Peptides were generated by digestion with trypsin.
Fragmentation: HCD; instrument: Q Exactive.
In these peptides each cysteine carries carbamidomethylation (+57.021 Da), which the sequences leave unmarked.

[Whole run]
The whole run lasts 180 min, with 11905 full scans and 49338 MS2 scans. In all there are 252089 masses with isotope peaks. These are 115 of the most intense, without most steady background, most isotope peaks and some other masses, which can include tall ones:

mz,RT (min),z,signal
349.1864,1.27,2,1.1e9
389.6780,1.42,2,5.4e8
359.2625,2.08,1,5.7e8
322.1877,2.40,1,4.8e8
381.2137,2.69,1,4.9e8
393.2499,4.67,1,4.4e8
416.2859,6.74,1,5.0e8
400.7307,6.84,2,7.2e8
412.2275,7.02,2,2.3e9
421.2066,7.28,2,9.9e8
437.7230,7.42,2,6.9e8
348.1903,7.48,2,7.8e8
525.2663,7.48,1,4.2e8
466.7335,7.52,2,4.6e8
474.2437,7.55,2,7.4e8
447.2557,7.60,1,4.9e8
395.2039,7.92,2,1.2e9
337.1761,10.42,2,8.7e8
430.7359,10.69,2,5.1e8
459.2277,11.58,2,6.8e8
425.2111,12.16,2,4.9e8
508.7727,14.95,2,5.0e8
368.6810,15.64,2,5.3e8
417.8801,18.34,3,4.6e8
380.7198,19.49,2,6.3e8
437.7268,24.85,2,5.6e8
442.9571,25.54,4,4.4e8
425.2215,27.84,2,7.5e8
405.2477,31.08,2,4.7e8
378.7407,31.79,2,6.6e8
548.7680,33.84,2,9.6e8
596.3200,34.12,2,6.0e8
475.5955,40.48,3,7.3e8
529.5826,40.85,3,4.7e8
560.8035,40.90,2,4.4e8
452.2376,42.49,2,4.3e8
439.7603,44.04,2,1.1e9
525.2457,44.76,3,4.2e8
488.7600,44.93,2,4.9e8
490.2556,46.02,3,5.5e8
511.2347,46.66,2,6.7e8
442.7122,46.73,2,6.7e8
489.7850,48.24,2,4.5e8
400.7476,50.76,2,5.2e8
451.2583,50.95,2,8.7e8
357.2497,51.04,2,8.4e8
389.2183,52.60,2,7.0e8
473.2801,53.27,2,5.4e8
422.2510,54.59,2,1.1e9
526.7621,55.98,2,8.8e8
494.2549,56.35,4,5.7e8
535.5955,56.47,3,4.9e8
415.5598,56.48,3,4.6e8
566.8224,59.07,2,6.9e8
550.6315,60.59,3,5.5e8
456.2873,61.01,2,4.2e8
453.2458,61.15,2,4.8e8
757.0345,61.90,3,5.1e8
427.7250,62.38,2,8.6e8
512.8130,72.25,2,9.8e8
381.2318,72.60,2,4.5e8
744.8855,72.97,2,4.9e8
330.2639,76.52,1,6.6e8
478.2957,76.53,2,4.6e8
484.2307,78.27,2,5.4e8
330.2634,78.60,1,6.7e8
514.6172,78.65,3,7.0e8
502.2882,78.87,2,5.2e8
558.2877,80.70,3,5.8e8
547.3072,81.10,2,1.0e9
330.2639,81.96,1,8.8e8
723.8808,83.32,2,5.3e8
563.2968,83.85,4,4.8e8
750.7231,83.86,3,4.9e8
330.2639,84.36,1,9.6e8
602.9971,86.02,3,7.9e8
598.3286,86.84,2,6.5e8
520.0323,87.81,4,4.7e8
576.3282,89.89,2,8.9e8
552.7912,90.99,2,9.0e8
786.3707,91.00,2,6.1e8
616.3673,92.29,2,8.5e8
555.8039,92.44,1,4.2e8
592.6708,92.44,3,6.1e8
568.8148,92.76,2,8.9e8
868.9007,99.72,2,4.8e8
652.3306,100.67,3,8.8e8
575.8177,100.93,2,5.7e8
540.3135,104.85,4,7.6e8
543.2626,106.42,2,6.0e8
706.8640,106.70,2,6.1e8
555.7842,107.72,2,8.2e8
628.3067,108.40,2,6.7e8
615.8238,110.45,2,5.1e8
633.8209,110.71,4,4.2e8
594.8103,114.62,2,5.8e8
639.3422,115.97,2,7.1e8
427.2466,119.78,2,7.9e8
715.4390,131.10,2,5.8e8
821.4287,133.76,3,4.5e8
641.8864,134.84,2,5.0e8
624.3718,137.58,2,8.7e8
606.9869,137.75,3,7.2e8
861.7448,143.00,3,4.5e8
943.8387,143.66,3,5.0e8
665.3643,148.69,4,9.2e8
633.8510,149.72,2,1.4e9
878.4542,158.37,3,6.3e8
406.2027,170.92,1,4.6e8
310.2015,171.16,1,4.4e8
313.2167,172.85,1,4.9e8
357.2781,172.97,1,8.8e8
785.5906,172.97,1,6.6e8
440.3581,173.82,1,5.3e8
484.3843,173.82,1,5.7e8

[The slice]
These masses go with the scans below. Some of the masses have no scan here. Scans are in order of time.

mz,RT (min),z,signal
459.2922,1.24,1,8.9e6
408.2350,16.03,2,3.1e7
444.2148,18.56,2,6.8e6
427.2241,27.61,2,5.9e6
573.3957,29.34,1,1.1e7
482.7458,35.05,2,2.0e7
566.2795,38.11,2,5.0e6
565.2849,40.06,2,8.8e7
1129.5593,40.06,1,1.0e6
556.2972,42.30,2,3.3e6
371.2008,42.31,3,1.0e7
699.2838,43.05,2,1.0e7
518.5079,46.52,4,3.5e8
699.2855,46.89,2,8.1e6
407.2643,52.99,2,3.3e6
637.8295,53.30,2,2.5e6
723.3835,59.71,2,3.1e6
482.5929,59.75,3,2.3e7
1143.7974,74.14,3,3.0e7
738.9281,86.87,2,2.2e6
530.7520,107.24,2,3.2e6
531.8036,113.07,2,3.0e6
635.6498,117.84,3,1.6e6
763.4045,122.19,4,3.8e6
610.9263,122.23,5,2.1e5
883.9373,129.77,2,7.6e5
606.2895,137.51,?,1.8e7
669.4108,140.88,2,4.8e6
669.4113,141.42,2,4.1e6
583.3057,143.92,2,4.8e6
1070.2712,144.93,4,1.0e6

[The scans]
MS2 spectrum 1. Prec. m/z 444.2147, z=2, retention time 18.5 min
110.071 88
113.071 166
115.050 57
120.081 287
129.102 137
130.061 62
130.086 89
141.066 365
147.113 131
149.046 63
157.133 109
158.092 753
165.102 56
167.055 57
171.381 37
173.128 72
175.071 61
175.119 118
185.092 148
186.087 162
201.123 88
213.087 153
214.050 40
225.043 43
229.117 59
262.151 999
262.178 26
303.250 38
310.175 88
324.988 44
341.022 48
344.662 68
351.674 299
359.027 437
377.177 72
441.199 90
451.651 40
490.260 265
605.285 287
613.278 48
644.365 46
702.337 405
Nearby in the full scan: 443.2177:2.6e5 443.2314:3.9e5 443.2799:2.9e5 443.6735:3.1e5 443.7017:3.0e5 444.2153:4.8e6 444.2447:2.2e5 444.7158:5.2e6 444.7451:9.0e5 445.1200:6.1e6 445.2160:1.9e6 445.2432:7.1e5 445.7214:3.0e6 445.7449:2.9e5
Fragment ions: 175.12 -> y1 +R | 262.15 -> y2 +S | 377.18 -> y3 +D | 490.26 -> y4 +L | 605.29 -> y5 +D | 702.34 -> y6 +P | 351.67 -> y6^2 | 186.09 -> b2 +NA | 158.09 -> a2 | 185.09 -> internal PD-CO | 201.12 -> internal DL-CO | 213.09 -> internal PD | 229.12 -> internal DL | 441.20 -> internal PDLD
Suggested sequence: NAPDLDSR, firm

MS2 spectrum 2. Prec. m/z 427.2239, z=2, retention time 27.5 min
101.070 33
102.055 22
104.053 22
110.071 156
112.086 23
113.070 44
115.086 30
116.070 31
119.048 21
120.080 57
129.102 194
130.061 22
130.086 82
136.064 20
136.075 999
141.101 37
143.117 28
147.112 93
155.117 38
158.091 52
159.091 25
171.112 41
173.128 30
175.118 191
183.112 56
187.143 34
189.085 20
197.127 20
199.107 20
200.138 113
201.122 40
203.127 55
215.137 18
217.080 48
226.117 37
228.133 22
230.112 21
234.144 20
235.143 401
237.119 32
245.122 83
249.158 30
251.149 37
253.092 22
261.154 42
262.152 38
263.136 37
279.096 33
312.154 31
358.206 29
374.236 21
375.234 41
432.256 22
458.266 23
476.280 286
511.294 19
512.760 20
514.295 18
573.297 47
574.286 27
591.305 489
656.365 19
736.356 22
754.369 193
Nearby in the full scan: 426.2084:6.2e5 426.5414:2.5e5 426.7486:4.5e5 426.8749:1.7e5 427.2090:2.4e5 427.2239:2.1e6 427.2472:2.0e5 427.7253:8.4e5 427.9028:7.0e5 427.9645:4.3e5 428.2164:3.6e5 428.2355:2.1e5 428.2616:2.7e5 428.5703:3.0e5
Fragment ions: 175.12 -> y1 +R | 262.15 -> y2 +S | 375.23 -> y3 +L | 476.28 -> y4 +T | 591.31 -> y5 +D | 754.37 -> y6 +Y | 263.14 -> b2 +VY | 158.09 -> y1-NH3 | 245.12 -> y2-NH3 | 358.21 -> y3-NH3 | 458.27 -> y4-H2O | 573.30 -> y5-H2O | 736.36 -> y6-H2O | 574.29 -> b5-H2O | 235.14 -> a2 | 173.13 -> internal LS-CO | 183.11 -> internal LS-H2O | 187.14 -> internal TL-CO | 189.09 -> internal DT-CO | 197.13 -> internal TL-H2O | 201.12 -> internal LS | 215.14 -> internal TL | 217.08 -> internal DT | 279.10 -> internal YD | 112.09 -> R-NH3 immonium | 136.08 -> Y immonium
Suggested sequence: VYDTLSR, good

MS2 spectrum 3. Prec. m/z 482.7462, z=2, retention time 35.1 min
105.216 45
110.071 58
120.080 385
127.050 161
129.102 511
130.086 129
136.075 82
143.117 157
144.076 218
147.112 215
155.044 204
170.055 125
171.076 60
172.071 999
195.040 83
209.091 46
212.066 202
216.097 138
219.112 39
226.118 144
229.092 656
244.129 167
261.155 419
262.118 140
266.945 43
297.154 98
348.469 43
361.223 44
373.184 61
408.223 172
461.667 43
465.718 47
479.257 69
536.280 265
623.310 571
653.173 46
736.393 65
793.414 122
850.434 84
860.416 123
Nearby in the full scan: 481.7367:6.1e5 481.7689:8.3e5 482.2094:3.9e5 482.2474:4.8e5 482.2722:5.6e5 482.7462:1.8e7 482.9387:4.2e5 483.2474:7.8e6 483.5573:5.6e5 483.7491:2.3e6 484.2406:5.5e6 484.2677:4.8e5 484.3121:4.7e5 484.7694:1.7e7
Fragment ions: 147.11 -> y1 +K | 261.16 -> y2 +N | 408.22 -> y3 +F | 479.26 -> y4 +A | 536.28 -> y5 +G | 623.31 -> y6 +S | 736.39 -> y7 +L | 793.41 -> y8 +G | 850.43 -> y9 +G | 172.07 -> b2 +NG | 229.09 -> b3 +G | 129.10 -> y1-H2O | 130.09 -> y1-NH3 | 244.13 -> y2-NH3 | 155.04 -> b2-NH3 | 212.07 -> b3-NH3 | 144.08 -> a2 | 216.10 -> internal SGA | 219.11 -> internal AF | 262.12 -> internal FN | 120.08 -> F immonium
Suggested sequence: NGGLSGAFNK, firm

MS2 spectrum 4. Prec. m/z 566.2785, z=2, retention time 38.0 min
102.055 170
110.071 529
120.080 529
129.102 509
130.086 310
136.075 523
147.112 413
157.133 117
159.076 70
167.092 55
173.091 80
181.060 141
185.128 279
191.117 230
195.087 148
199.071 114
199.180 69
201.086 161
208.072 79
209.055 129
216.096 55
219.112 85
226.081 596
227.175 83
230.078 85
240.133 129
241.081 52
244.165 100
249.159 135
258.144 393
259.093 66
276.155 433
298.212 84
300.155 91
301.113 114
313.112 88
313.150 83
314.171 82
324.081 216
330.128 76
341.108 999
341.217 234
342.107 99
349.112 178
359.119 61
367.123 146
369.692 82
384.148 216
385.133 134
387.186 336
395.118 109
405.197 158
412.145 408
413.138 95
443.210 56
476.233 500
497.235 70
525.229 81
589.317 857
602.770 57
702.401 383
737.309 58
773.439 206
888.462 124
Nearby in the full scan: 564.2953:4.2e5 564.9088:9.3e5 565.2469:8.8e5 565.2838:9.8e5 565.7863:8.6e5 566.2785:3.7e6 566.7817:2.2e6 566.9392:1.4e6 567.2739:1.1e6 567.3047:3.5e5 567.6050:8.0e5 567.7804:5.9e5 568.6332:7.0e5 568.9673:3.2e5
Fragment ions: 147.11 -> y1 +K | 276.16 -> y2 +E | 405.20 -> y3 +E | 476.23 -> y4 +A | 589.32 -> y5 +L | 702.40 -> y6 +I | 773.44 -> y7 +A | 888.46 -> y8 +D | 359.12 -> b3 +END | 129.10 -> y1-H2O | 130.09 -> y1-NH3 | 258.14 -> y2-H2O | 387.19 -> y3-H2O | 226.08 -> b2-H2O | 341.11 -> b3-H2O | 412.15 -> b4-H2O | 525.23 -> b5-H2O | 102.06 -> a1 | 216.10 -> a2 | 157.13 -> internal AI-CO | 173.09 -> internal AE-CO | 185.13 -> internal AI | 199.18 -> internal IL-CO | 201.09 -> internal AE | 227.18 -> internal IL | 230.08 -> internal ND | 241.08 -> internal EE-H2O | 259.09 -> internal EE | 298.21 -> internal AIL | 300.16 -> internal DAI | 301.11 -> internal NDA | 314.17 -> internal LAE | 330.13 -> internal AEE | 443.21 -> internal LAEE
Suggested sequence: ENDAILAEEK, firm

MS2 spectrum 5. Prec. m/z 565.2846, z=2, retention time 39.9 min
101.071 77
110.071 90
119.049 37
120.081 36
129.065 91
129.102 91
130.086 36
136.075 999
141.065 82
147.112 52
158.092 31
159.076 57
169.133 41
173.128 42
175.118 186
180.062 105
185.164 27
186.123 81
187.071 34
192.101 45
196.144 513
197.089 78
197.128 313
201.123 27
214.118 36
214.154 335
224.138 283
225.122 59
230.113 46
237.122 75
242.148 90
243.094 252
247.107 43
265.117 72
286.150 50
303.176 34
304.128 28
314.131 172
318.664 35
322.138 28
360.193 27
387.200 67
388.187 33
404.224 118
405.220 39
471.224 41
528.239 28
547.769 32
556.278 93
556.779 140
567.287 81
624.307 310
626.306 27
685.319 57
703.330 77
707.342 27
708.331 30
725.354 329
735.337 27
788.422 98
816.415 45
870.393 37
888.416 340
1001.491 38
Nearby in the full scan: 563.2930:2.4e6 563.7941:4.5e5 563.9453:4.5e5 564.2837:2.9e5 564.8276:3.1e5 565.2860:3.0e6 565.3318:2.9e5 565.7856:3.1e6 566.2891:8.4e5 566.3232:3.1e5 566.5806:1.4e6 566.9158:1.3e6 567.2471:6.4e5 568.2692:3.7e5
Fragment ions: 175.12 -> y1 +R | 303.18 -> y2 +Q | 404.22 -> y3 +T | 567.29 -> y4 +Y | 624.31 -> y5 +G | 725.35 -> y6 +T | 888.42 -> y7 +Y | 242.15 -> b2 +QL | 158.09 -> y1-NH3 | 286.15 -> y2-NH3 | 707.34 -> y6-H2O | 224.14 -> b2-H2O | 225.12 -> b2-NH3 | 387.20 -> b3-H2O | 388.19 -> b3-NH3 | 708.33 -> b6-H2O | 101.07 -> a1 | 214.15 -> a2 | 556.28 -> precursor-H2O^2 | 141.07 -> internal TG-H2O | 159.08 -> internal TG | 230.11 -> internal TQ | 237.12 -> internal YT-CO | 247.11 -> internal YT-H2O | 265.12 -> internal YT | 304.13 -> internal YTG-H2O | 322.14 -> internal YTG | 136.08 -> Y immonium
Suggested sequence: QLYTGYTQR, firm

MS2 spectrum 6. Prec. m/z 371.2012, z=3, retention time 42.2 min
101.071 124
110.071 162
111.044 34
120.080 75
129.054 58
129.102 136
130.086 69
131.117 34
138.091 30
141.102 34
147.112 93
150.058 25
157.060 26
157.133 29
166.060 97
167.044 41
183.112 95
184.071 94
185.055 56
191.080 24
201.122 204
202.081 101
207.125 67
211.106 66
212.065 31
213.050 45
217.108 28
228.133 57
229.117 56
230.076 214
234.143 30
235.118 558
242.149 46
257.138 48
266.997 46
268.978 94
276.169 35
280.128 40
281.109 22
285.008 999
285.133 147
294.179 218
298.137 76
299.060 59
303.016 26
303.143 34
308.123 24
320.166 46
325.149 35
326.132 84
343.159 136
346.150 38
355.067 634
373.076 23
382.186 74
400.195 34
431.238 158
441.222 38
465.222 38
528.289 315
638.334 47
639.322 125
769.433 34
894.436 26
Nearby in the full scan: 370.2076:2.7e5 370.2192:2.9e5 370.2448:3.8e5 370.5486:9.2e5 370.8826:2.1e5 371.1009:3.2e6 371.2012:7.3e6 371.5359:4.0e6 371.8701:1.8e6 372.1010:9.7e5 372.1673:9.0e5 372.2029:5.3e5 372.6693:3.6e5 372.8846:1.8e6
Fragment ions: 147.11 -> y1 +K | 294.18 -> y2 +F | 431.24 -> y3 +H | 528.29 -> y4 +P | 769.43 -> y6 +LQ | 228.13 -> b2 +IN | 343.16 -> b3 +D | 129.10 -> y1-H2O | 130.09 -> y1-NH3 | 276.17 -> y2-H2O | 639.32 -> y5-NH3 | 320.17 -> y5-NH3^2 | 211.11 -> b2-NH3 | 325.15 -> b3-H2O | 326.13 -> b3-NH3 | 382.19 -> internal PHF | 101.07 -> Q immonium | 110.07 -> H immonium | 120.08 -> F immonium
Suggested sequence: INDLQPHFK, firm

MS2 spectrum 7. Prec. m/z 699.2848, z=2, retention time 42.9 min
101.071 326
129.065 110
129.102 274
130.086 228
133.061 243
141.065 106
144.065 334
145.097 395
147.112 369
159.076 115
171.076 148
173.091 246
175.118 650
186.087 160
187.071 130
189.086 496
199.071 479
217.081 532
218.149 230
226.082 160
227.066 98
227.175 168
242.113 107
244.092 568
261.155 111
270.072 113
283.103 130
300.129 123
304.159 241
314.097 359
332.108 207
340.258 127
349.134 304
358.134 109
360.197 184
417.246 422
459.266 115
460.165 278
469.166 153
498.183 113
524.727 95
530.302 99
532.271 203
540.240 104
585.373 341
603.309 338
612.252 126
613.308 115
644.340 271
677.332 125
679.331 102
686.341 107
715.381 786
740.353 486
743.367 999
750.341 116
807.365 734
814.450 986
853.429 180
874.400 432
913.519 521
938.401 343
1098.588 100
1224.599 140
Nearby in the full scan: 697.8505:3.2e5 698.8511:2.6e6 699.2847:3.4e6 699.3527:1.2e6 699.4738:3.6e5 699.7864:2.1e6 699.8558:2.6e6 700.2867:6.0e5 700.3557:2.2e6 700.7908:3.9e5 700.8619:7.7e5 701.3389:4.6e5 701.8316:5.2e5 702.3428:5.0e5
Fragment ions: 175.12 -> y1 +R | 304.16 -> y2 +E | 417.25 -> y3 +I | 532.27 -> y4 +D | 603.31 -> y5 +A | 750.34 -> y6 +M[Oxidation] | 807.37 -> y7 +G | 938.40 -> y8 +M | 217.08 -> b2 +DT | 332.11 -> b3 +D | 460.17 -> b4 +Q | 686.34 -> y6-CH4SO | 743.37 -> y7-CH4SO | 874.40 -> y8-CH4SO | 524.73 -> y9-H2O^2 | 199.07 -> b2-H2O | 314.10 -> b3-H2O | 189.09 -> a2 | 101.07 -> Q immonium
Suggested sequence: DTDQMGM[Oxidation]ADIER, firm
Looks chimeric with: ADNGQVVANAVGQR/2 at m/z 699.85, with 187.07 -> b2 | 358.13 -> b4 | 360.20 -> y3 | 459.27 -> y4 | 530.30 -> y5 | 715.38 -> y7 | 814.45 -> y8 | 913.52 -> y9 | 1224.60 -> b13

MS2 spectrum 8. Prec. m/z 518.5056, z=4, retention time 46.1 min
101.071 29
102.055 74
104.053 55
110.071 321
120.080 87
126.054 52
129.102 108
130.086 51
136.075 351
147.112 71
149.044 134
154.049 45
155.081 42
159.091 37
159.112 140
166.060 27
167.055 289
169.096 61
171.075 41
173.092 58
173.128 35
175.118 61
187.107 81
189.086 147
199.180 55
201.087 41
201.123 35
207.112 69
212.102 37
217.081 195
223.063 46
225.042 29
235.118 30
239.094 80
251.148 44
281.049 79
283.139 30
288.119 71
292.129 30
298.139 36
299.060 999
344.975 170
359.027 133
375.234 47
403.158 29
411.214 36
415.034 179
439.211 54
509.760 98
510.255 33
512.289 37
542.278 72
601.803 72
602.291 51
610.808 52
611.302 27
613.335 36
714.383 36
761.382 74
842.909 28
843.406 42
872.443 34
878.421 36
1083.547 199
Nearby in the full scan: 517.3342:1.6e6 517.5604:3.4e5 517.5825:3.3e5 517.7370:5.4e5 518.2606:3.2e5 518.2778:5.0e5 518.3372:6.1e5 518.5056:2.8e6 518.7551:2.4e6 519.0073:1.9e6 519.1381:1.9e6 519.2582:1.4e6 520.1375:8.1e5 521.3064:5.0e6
Fragment ions: 175.12 -> y1 +R | 375.23 -> y3 +TV | 512.29 -> y4 +H | 613.34 -> y5 +T | 714.38 -> y6 +T | 872.44 -> y8 +AS | 1083.55 -> y10 +PN | 542.28 -> y10^2 | 610.81 -> y11^2 +H | 761.38 -> y14^2 +GMI | 842.91 -> y15^2 +Y | 878.42 -> y16^2 +A | 187.11 -> b2 +VS | 601.80 -> y11-H2O^2 | 602.29 -> y11-NH3^2 | 169.10 -> b2-H2O | 298.14 -> b3-H2O | 159.11 -> a2 | 283.14 -> internal PNA | 288.12 -> internal SEA | 292.13 -> internal AYG | 439.21 -> internal GMIH | 102.06 -> E immonium | 104.05 -> M immonium | 110.07 -> H immonium | 136.08 -> Y immonium | 843.41 -> y15^2 M+1
Suggested sequence: VSEAYGMIHPNASTTHTVR, fair

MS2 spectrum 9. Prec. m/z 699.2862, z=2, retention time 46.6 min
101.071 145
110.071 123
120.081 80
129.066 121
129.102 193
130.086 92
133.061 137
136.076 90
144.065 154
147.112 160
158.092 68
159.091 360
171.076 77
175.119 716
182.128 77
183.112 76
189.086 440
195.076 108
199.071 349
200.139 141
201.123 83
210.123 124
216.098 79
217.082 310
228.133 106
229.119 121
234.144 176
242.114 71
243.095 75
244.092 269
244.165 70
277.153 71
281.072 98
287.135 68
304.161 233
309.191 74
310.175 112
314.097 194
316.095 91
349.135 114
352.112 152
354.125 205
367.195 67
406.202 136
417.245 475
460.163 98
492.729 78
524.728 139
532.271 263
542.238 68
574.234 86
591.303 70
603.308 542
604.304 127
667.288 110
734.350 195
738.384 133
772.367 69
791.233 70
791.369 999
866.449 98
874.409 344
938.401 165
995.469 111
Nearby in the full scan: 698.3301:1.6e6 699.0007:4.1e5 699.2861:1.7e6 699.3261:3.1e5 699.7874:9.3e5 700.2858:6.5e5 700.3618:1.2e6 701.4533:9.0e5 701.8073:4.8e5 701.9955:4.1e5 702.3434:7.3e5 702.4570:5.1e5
Same precursor as scan 7, but 4 min later. A modification may sit on another residue here, which would move the fragments between the two sites. Shared peaks include scan 7's b2, b4, y1, y2, y3, y4, y5 and y8.
Fragment ions: 175.12 -> y1 +R | 304.16 -> y2 +E | 417.25 -> y3 +I | 532.27 -> y4 +D | 603.31 -> y5 +A | 734.35 -> y6 +M | 791.37 -> y7 +G | 938.40 -> y8 +M[Oxidation] | 217.08 -> b2 +DT | 460.16 -> b4 +DQ | 158.09 -> y1-NH3 | 287.14 -> y2-NH3 | 874.41 -> y8-CH4SO | 524.73 -> y9-H2O^2 | 199.07 -> b2-H2O | 314.10 -> b3-H2O | 189.09 -> a2 | 667.29 -> precursor-CH4SO^2 | 201.12 -> internal DI-CO | 216.10 -> internal DQ-CO | 229.12 -> internal DI | 244.09 -> internal DQ | 101.07 -> Q immonium
Suggested sequence: DTDQM[Oxidation]GMADIER, firm

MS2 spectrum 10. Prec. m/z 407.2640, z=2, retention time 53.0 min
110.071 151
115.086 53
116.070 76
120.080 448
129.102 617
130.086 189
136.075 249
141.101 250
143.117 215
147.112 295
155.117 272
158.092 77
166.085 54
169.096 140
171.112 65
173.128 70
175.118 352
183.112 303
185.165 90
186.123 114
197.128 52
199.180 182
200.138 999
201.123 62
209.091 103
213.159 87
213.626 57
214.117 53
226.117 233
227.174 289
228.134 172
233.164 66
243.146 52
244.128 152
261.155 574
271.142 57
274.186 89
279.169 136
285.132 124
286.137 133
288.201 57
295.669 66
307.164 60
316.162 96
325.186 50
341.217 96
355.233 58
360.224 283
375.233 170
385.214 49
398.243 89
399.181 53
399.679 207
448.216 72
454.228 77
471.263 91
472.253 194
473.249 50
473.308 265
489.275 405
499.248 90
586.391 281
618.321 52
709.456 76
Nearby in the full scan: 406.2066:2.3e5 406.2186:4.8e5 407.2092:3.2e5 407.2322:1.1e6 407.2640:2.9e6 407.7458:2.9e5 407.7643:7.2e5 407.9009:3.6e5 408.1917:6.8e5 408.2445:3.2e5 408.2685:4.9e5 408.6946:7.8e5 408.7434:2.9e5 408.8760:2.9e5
Fragment ions: 147.11 -> y1 +K | 261.16 -> y2 +N | 360.22 -> y3 +V | 473.31 -> y4 +L | 586.39 -> y5 +L | 228.13 -> b2 +NL | 341.22 -> b3 +L | 129.10 -> y1-H2O | 130.09 -> y1-NH3 | 243.15 -> y2-H2O | 244.13 -> y2-NH3 | 200.14 -> a2
Suggested sequence: NLLLVNK, good

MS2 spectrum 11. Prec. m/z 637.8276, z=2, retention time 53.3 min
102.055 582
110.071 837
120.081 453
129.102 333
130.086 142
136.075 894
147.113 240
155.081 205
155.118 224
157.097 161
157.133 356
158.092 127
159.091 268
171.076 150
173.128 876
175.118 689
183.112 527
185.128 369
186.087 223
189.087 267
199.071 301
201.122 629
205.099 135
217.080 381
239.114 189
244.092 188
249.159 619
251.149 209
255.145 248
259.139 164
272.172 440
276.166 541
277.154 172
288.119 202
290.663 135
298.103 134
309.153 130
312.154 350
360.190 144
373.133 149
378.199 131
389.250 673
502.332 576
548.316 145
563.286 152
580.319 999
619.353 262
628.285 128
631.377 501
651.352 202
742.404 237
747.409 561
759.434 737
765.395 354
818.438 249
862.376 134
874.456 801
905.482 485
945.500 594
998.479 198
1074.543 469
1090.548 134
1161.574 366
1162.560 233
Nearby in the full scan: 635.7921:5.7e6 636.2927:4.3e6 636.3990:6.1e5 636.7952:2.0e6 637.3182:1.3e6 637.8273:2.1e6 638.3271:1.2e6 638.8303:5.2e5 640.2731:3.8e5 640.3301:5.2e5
Fragment ions: 175.12 -> y1 +R | 272.17 -> y2 +P | 580.32 -> y5 +PPN | 290.66 -> y5^2 | 651.35 -> y6 +A | 765.40 -> y7 +N | 277.15 -> b2 +LY | 378.20 -> b3 +T | 158.09 -> y1-NH3 | 255.15 -> y2-NH3 | 563.29 -> y5-NH3 | 259.14 -> b2-H2O | 360.19 -> b3-H2O | 249.16 -> a2 | 309.15 -> internal PPN | 136.08 -> Y immonium
Suggested sequence: LYTMNAPPNPR as its M+1 isotope, firm

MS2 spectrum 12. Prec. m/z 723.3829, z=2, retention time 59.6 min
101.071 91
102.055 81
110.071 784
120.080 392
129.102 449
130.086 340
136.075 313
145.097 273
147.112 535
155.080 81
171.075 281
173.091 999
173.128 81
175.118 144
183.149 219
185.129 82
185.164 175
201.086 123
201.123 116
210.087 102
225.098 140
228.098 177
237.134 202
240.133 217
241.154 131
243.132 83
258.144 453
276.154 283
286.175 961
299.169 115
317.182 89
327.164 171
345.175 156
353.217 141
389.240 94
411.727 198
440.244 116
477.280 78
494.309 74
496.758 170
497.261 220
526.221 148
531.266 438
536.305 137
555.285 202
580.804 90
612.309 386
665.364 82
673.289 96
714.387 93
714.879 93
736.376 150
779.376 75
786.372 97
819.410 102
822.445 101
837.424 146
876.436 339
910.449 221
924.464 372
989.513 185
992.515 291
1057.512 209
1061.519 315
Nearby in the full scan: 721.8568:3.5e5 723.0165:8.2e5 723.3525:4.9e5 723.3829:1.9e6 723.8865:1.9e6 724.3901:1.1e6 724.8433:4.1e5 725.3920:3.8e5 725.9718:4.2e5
Fragment ions: 147.11 -> y1 +K | 276.15 -> y2 +E | 389.24 -> y3 +I | 536.31 -> y4 +F | 736.38 -> y6 +AE | 837.42 -> y7 +T | 924.46 -> y8 +S | 1061.52 -> y9 +H | 531.27 -> y9^2 | 580.80 -> y10^2 +V | 173.09 -> b2 +TA | 286.18 -> b3 +L | 910.45 -> b9 | 1057.51 -> b10 +F | 129.10 -> y1-H2O | 130.09 -> y1-NH3 | 258.14 -> y2-H2O | 819.41 -> y7-H2O | 155.08 -> b2-H2O | 145.10 -> a2 | 714.39 -> precursor-H2O^2 | 714.88 -> precursor-NH3^2 | 185.13 -> internal AL | 201.09 -> internal AE | 225.10 -> internal HS | 237.13 -> internal VH | 243.13 -> internal IE | 102.06 -> E immonium | 110.07 -> H immonium | 120.08 -> F immonium
Suggested sequence: TALVHSTAEFIEK, firm

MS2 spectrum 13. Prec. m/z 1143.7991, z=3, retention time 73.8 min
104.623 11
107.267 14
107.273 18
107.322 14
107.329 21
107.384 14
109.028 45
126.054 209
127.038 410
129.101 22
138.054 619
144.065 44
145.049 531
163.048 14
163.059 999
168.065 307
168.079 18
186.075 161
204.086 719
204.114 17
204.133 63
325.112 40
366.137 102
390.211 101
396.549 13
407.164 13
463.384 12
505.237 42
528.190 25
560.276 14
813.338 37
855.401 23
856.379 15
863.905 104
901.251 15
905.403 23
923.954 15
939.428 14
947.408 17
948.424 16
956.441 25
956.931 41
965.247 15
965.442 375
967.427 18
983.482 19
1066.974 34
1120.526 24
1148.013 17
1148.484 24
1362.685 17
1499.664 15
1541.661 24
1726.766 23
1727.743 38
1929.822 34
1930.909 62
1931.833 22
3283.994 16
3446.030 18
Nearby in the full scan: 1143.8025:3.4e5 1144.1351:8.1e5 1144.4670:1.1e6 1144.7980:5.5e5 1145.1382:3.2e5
Fragment ions: none made
Suggested sequence: unidentified

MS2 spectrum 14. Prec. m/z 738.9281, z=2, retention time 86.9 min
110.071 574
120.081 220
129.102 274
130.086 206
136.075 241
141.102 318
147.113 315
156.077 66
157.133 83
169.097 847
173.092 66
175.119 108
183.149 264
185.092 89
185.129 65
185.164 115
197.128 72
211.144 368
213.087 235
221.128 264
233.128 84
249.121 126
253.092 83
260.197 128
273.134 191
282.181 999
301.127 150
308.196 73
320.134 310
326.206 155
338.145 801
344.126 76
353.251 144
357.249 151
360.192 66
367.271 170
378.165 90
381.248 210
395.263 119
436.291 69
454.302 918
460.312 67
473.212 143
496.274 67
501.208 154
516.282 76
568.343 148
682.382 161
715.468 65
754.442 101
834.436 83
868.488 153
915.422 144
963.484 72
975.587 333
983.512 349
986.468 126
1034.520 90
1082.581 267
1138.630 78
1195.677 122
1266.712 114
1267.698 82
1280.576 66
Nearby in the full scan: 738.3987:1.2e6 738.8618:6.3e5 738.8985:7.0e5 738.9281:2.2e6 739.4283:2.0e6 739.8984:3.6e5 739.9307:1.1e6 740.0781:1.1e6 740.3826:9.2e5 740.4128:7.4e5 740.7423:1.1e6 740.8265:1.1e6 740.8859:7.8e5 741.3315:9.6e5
Fragment ions: 147.11 -> y1 +K | 260.20 -> y2 +I | 357.25 -> y3 +P | 454.30 -> y4 +P | 568.34 -> y5 +N | 754.44 -> y7 +SV | 868.49 -> y8 +N | 983.51 -> y9 +D | 1082.58 -> y10 +V | 1195.68 -> y11 +L | 1266.71 -> y12 +A | 682.38 -> y13^2 +P | 211.14 -> b2 +IP | 282.18 -> b3 +A | 395.26 -> b4 +L | 129.10 -> y1-H2O | 130.09 -> y1-NH3 | 436.29 -> y4-H2O | 183.15 -> a2 | 367.27 -> a4 | 308.20 -> internal PPI | 381.25 -> internal PALV | 496.27 -> internal PALVD
Suggested sequence: IPALVDNSVNPPIK, firm

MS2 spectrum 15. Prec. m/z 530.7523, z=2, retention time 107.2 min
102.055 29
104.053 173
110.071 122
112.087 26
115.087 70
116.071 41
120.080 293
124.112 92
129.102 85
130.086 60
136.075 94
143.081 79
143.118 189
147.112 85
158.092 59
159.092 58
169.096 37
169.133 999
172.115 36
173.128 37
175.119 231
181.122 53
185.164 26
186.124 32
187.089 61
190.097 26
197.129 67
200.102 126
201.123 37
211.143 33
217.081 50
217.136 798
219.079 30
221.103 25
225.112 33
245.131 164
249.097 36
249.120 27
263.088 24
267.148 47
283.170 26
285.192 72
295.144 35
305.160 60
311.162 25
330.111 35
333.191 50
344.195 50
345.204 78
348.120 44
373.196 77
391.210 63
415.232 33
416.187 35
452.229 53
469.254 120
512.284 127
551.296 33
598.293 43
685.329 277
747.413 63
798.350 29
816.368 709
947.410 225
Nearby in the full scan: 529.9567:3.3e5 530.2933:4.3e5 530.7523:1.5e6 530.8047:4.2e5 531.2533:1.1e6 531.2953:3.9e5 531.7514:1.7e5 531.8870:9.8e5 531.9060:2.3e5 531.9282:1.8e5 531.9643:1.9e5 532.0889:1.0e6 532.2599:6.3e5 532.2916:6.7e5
Fragment ions: 175.12 -> y1 +R | 469.25 -> y3 +FF | 598.29 -> y4 +E | 685.33 -> y5 +S | 816.37 -> y6 +M | 947.41 -> y7 +M | 245.13 -> b2 +IM | 158.09 -> y1-NH3 | 305.16 -> y2-NH3 | 452.23 -> y3-NH3 | 217.14 -> a2 | 217.08 -> internal SE | 219.08 -> internal MS | 263.09 -> internal MM | 267.15 -> internal FF-CO | 295.14 -> internal FF | 330.11 -> internal MSE-H2O | 348.12 -> internal MSE | 102.06 -> E immonium | 104.05 -> M immonium | 112.09 -> R-NH3 immonium | 120.08 -> F immonium
Suggested sequence: IMMSEFFR, firm

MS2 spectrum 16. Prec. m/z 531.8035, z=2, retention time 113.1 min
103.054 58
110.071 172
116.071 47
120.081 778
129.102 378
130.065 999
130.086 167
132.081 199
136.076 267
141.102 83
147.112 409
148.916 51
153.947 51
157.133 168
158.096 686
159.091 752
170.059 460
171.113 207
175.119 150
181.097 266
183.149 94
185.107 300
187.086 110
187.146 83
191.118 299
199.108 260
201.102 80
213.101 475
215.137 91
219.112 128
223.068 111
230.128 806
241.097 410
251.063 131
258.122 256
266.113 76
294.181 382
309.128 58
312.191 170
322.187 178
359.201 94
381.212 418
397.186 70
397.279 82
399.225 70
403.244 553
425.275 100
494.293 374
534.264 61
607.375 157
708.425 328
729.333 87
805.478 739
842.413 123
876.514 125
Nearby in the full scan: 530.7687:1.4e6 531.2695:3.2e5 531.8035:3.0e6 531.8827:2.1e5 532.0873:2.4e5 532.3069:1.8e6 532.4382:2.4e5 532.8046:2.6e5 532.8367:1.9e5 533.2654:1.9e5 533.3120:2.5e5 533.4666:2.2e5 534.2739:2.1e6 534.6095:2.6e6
Fragment ions: 147.11 -> y1 +K | 294.18 -> y2 +F | 381.21 -> y3 +S | 494.29 -> y4 +L | 607.38 -> y5 +L | 708.43 -> y6 +T | 805.48 -> y7 +P | 403.24 -> y7^2 | 876.51 -> y8 +A | 258.12 -> b2 +WA | 129.10 -> y1-H2O | 130.09 -> y1-NH3 | 230.13 -> a2 | 171.11 -> internal PT-CO | 181.10 -> internal PT-H2O | 199.11 -> internal PT | 215.14 -> internal TL | 312.19 -> internal PTL | 425.28 -> internal PTLL | 120.08 -> F immonium | 159.09 -> W immonium
Suggested sequence: WAPTLLSFK, firm

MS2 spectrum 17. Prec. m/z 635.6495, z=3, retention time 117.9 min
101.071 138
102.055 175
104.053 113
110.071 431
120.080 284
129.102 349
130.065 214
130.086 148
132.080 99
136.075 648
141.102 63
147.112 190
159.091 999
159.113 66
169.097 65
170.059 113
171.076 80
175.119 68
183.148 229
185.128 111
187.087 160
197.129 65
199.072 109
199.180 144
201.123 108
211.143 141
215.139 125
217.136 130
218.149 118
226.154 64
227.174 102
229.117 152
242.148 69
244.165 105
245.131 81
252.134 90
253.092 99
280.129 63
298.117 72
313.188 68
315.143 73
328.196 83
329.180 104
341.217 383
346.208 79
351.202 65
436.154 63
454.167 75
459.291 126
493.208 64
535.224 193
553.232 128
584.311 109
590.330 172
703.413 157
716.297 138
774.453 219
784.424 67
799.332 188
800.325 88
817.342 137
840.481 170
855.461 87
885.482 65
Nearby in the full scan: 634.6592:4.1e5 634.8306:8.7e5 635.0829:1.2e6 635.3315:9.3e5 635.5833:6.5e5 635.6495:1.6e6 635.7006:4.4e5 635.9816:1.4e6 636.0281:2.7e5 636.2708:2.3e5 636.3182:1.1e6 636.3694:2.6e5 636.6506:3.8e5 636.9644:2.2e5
Fragment ions: 147.11 -> y1 +K | 218.15 -> y2 +A | 346.21 -> y3 +Q | 459.29 -> y4 +L | 590.33 -> y5 +M | 703.41 -> y6 +L | 774.45 -> y7 +A | 253.09 -> b2 +HD | 454.17 -> b4 +NS | 553.23 -> b5 +V | 716.30 -> b6 +Y | 817.34 -> b7 +T | 129.10 -> y1-H2O | 130.09 -> y1-NH3 | 201.12 -> y2-NH3 | 328.20 -> y3-H2O | 329.18 -> y3-NH3 | 885.48 -> y8-NH3 | 436.15 -> b4-H2O | 535.22 -> b5-H2O | 799.33 -> b7-H2O | 800.33 -> b7-NH3 | 493.21 -> b8-H2O^2 | 185.13 -> internal AL | 217.14 -> internal LM-CO | 242.15 -> internal LQ | 245.13 -> internal LM | 313.19 -> internal QAL | 315.14 -> internal WQ | 101.07 -> Q immonium | 104.05 -> M immonium | 110.07 -> H immonium | 136.08 -> Y immonium | 159.09 -> W immonium
Suggested sequence: HDNSVYTWQALMLQAK, firm

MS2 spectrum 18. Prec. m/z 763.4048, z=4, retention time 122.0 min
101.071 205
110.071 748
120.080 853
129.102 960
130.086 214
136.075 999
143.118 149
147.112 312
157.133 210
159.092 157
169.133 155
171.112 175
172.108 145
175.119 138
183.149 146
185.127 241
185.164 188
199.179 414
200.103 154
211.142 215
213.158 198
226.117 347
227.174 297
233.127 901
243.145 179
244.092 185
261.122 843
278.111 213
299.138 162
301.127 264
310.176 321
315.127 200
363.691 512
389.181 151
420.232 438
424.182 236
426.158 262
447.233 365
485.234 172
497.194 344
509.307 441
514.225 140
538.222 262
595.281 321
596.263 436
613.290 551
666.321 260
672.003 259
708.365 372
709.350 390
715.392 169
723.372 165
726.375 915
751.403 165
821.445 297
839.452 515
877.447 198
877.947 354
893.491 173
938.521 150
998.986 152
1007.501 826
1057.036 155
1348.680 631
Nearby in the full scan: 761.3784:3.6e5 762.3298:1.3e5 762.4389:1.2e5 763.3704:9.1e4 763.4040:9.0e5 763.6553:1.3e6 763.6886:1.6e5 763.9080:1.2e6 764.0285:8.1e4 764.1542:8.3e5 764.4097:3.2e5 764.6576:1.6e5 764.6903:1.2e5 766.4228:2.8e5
Fragment ions: 147.11 -> y1 +K | 310.18 -> y2 +Y | 447.23 -> y3 +H | 723.37 -> y5 +YL | 893.49 -> y7 +GL | 1348.68 -> y11 | 877.45 -> y14^2 +YNK | 1007.50 -> y16^2 +PY | 672.00 -> y16^3 | 1057.04 -> y17^2 +V | 200.10 -> b2 +QA | 514.23 -> b6 | 613.29 -> b7 +V | 726.38 -> b8 +L | 839.45 -> b9 +L | 938.52 -> b10 +V | 129.10 -> y1-H2O | 130.09 -> y1-NH3 | 666.32 -> y11-NH3^2 | 998.99 -> y16-NH3^2 | 426.16 -> b5-NH3 | 497.19 -> b6-NH3 | 595.28 -> b7-H2O | 596.26 -> b7-NH3 | 708.37 -> b8-H2O | 709.35 -> b8-NH3 | 821.45 -> b9-H2O | 101.07 -> a1 | 172.11 -> a2 | 143.12 -> internal AV-CO | 171.11 -> internal AV | 185.16 -> internal VL-CO | 199.18 -> internal LL-CO | 213.16 -> internal VL | 227.17 -> internal LL | 233.13 -> internal PY-CO | 243.15 -> internal NK | 244.09 -> internal GAD | 261.12 -> internal PY | 278.11 -> internal YN | 301.13 -> internal HY | 315.13 -> internal QEG | 424.18 -> internal PYY | 110.07 -> H immonium | 136.08 -> Y immonium | 877.95 -> y14^2 M+1
Suggested sequence: QAGADAVLLVVPYYNKPTQEGLYLHYK, firm

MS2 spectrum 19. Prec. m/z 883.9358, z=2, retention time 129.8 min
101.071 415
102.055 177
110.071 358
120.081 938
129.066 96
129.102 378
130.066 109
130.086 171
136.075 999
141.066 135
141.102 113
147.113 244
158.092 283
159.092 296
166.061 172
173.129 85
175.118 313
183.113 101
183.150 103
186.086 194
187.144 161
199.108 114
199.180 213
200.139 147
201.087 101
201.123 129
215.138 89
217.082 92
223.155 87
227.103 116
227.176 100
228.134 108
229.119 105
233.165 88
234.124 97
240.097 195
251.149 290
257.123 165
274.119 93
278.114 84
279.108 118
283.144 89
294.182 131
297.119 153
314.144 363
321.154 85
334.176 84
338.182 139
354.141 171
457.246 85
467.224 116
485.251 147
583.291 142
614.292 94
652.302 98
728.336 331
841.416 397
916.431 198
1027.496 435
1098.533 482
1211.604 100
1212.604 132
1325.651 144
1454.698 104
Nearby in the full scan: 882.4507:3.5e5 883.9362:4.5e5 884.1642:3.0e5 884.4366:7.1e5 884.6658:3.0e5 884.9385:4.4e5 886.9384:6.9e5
Fragment ions: 175.12 -> y1 +R | 338.18 -> y2 +Y | 485.25 -> y3 +F | 614.29 -> y4 +E | 728.34 -> y5 +N | 841.42 -> y6 +L | 1027.50 -> y7 +W | 1098.53 -> y8 +A | 1211.60 -> y9 +L | 1325.65 -> y10 +N | 186.09 -> b2 +NA | 314.14 -> b3 +Q | 321.15 -> y2-NH3 | 297.12 -> b3-NH3 | 652.30 -> b6-NH3 | 158.09 -> a2 | 200.14 -> internal NL-CO | 228.13 -> internal NL | 257.12 -> internal QQ | 101.07 -> Q immonium | 102.06 -> E immonium | 120.08 -> F immonium | 136.08 -> Y immonium | 159.09 -> W immonium | 1212.60 -> y9 M+1
Suggested sequence: NAQQNLAWLNEFYR, firm

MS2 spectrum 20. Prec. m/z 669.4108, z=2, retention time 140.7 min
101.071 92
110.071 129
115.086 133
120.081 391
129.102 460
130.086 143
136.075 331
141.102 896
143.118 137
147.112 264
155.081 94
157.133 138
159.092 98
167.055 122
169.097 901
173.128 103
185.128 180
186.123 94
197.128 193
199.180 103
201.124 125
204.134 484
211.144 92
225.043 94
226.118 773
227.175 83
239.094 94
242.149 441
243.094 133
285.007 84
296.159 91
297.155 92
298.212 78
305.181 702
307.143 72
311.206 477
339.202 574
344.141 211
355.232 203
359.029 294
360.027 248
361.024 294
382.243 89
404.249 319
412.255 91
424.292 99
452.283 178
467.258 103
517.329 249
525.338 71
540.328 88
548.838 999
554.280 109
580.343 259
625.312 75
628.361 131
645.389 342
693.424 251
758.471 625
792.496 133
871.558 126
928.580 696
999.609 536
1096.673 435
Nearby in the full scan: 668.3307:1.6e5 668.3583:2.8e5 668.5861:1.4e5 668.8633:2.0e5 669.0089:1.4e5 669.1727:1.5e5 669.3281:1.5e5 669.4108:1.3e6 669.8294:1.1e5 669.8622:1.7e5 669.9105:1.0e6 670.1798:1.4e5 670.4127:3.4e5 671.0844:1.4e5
Fragment ions: 147.11 -> y1 +K | 204.13 -> y2 +G | 305.18 -> y3 +T | 404.25 -> y4 +V | 517.33 -> y5 +I | 645.39 -> y6 +Q | 758.47 -> y7 +L | 871.56 -> y8 +L | 928.58 -> y9 +G | 999.61 -> y10 +A | 1096.67 -> y11 +P | 548.84 -> y11^2 | 242.15 -> b3 +AGL | 339.20 -> b4 +P | 467.26 -> b6 +AG | 580.34 -> b7 +L | 693.42 -> b8 +L | 129.10 -> y1-H2O | 130.09 -> y1-NH3 | 186.12 -> y2-H2O | 628.36 -> y6-NH3 | 540.33 -> y11-NH3^2 | 101.07 -> a2 | 311.21 -> a4 | 141.10 -> internal PA-CO | 169.10 -> internal PA | 173.13 -> internal VT-CO | 199.18 -> internal LL-CO | 201.12 -> internal VT | 211.14 -> internal LP | 226.12 -> internal PAG | 227.18 -> internal LL | 355.23 -> internal LLQ | 412.26 -> internal GLLQ | 452.28 -> internal PAGLL
Suggested sequence: AGLPAGLLQIVTGK, firm

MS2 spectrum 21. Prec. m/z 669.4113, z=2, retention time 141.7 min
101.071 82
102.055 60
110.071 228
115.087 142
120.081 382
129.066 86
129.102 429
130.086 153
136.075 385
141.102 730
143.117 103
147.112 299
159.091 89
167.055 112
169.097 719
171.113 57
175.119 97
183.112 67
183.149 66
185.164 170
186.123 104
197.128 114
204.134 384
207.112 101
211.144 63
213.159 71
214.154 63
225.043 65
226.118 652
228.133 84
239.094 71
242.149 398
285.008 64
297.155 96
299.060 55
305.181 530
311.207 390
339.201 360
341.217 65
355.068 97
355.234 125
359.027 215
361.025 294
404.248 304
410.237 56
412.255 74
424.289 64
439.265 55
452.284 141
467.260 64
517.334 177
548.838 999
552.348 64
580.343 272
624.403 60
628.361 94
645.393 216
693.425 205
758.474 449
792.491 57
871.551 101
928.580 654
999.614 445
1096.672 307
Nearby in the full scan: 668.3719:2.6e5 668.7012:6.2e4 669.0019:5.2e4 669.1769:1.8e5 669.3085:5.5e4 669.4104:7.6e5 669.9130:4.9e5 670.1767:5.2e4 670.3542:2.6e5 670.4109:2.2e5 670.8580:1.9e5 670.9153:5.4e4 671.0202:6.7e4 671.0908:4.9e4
The same precursor as scan 20. Shared peaks include that scan's y5, y6, y7, y8, y9, y10, y11 and y11^2.
Fragment ions: 147.11 -> y1 +K | 204.13 -> y2 +G | 305.18 -> y3 +T | 404.25 -> y4 +V | 517.33 -> y5 +I | 645.39 -> y6 +Q | 758.47 -> y7 +L | 871.55 -> y8 +L | 928.58 -> y9 +G | 999.61 -> y10 +A | 1096.67 -> y11 +P | 548.84 -> y11^2 | 129.07 -> b2 +AG | 242.15 -> b3 +L | 339.20 -> b4 +P | 410.24 -> b5 +A | 467.26 -> b6 +G | 580.34 -> b7 +L | 693.43 -> b8 +L | 129.10 -> y1-H2O | 130.09 -> y1-NH3 | 186.12 -> y2-H2O | 628.36 -> y6-NH3 | 101.07 -> a2 | 214.15 -> a3 | 311.21 -> a4 | 439.27 -> a6 | 552.35 -> a7 | 141.10 -> internal PA-CO | 143.12 -> internal GL-CO | 169.10 -> internal PA | 171.11 -> internal GL | 183.15 -> internal LP-CO | 185.16 -> internal IV-CO | 211.14 -> internal LP | 213.16 -> internal IV | 226.12 -> internal PAG | 341.22 -> internal QIV | 355.23 -> internal LLQ | 412.26 -> internal GLLQ | 452.28 -> internal PAGLL
Suggested sequence: AGLPAGLLQIVTGK, firm

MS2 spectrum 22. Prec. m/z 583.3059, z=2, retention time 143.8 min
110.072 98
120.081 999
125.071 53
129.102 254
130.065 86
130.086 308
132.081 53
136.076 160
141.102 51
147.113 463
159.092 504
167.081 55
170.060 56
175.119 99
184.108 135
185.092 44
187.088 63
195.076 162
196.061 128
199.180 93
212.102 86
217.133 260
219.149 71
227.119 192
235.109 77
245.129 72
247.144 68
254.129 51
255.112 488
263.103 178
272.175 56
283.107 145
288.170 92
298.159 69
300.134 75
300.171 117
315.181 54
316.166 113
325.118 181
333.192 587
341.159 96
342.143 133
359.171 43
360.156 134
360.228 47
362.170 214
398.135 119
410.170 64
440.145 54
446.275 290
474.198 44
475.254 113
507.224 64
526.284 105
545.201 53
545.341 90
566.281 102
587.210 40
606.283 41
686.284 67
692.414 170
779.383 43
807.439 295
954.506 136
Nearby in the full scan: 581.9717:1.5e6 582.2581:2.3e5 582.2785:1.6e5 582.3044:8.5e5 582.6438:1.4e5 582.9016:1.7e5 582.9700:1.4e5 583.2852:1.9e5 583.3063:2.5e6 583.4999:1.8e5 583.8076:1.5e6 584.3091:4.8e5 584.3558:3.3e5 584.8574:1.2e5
Fragment ions: 147.11 -> y1 +K | 333.19 -> y2 +W | 446.28 -> y3 +L | 545.34 -> y4 +V | 692.41 -> y5 +F | 807.44 -> y6 +D | 954.51 -> y7 +F | 526.28 -> y8^2 +P | 212.10 -> b2 +NP | 359.17 -> b3 +F | 474.20 -> b4 +D | 129.10 -> y1-H2O | 130.09 -> y1-NH3 | 315.18 -> y2-H2O | 316.17 -> y2-NH3 | 195.08 -> b2-NH3 | 341.16 -> b3-H2O | 342.14 -> b3-NH3 | 184.11 -> a2 | 217.13 -> internal PF-CO | 219.15 -> internal FV-CO | 235.11 -> internal FD-CO | 245.13 -> internal PF | 247.14 -> internal FV | 263.10 -> internal FD | 272.18 -> internal LW-CO | 300.17 -> internal LW | 360.16 -> internal PFD | 360.23 -> internal FVL | 362.17 -> internal DFV | 410.17 -> internal FDF | 475.25 -> internal DFVL | 507.22 -> internal PFDF | 120.08 -> F immonium | 159.09 -> W immonium
Suggested sequence: NPFDFVLWK, firm

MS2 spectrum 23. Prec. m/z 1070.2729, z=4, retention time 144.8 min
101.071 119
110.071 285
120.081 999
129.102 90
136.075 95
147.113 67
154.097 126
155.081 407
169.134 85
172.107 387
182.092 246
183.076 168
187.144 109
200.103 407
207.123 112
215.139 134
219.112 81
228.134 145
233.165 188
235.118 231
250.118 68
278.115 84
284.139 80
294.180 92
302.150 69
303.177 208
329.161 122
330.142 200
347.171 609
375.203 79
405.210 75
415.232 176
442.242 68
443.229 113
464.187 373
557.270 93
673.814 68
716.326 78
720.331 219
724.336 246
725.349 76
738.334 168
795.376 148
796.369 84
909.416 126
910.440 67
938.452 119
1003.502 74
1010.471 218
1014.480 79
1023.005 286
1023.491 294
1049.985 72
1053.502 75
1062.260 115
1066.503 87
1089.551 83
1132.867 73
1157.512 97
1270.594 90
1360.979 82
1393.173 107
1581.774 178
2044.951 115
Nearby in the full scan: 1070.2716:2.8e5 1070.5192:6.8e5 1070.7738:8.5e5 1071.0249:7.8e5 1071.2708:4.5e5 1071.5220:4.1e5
Fragment ions: 147.11 -> y1 +K | 294.18 -> y2 +F | 724.34 -> y6 | 795.38 -> y7 +A | 909.42 -> y8 +N | 1010.47 -> y9 +T | 2044.95 -> y18 | 1023.01 -> y18^2 | 200.10 -> b2 +QA | 347.17 -> b3 +F | 1003.50 -> b28^3 | 129.10 -> y1-H2O | 405.21 -> y3-NH3 | 1014.48 -> y18-NH3^2 | 182.09 -> b2-H2O | 183.08 -> b2-NH3 | 329.16 -> b3-H2O | 330.14 -> b3-NH3 | 442.24 -> b4-H2O | 443.23 -> b4-NH3 | 557.27 -> b5-NH3 | 720.33 -> b6-NH3 | 938.45 -> b8-NH3 | 1066.50 -> b9-H2O | 738.33 -> b13-H2O^2 | 101.07 -> a1 | 172.11 -> a2 | 187.14 -> internal TL-CO | 207.12 -> internal PH-CO | 215.14 -> internal TL | 219.11 -> internal AF | 228.13 -> internal IN | 235.12 -> internal PH | 250.12 -> internal NY-CO | 278.12 -> internal NY | 375.20 -> internal FIN | 464.19 -> internal PHND | 110.07 -> H immonium | 120.08 -> F immonium | 136.08 -> Y immonium
Suggested sequence: QAFINYFAENGHTPVASSSLVPHNDPTLLFTNAGMNQFK, good

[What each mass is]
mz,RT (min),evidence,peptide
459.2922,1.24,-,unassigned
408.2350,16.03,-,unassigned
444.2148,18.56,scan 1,NAPDLDSR
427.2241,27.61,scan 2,VYDTLSR
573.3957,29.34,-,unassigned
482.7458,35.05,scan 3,NGGLSGAFNK
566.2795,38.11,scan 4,ENDAILAEEK
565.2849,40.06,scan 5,QLYTGYTQR
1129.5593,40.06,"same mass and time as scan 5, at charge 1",QLYTGYTQR
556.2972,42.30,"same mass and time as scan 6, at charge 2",INDLQPHFK
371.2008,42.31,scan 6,INDLQPHFK
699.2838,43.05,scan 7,DTDQMGM[Oxidation]ADIER
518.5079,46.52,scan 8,VSEAYGMIHPNASTTHTVR (uncertain)
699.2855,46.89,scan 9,DTDQM[Oxidation]GMADIER
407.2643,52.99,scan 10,NLLLVNK
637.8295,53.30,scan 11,LYTMNAPPNPR as its M+1 isotope
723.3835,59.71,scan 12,TALVHSTAEFIEK
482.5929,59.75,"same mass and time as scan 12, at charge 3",TALVHSTAEFIEK
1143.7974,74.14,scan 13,unassigned
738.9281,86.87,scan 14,IPALVDNSVNPPIK
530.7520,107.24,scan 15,IMMSEFFR
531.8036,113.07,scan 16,WAPTLLSFK
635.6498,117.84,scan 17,HDNSVYTWQALMLQAK
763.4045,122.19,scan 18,QAGADAVLLVVPYYNKPTQEGLYLHYK
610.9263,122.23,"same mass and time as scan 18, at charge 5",QAGADAVLLVVPYYNKPTQEGLYLHYK
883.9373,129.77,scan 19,NAQQNLAWLNEFYR
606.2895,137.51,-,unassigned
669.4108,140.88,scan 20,AGLPAGLLQIVTGK
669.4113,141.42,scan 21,AGLPAGLLQIVTGK
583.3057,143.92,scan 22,NPFDFVLWK
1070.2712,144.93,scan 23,QAFINYFAENGHTPVASSSLVPHNDPTLLFTNAGMNQFK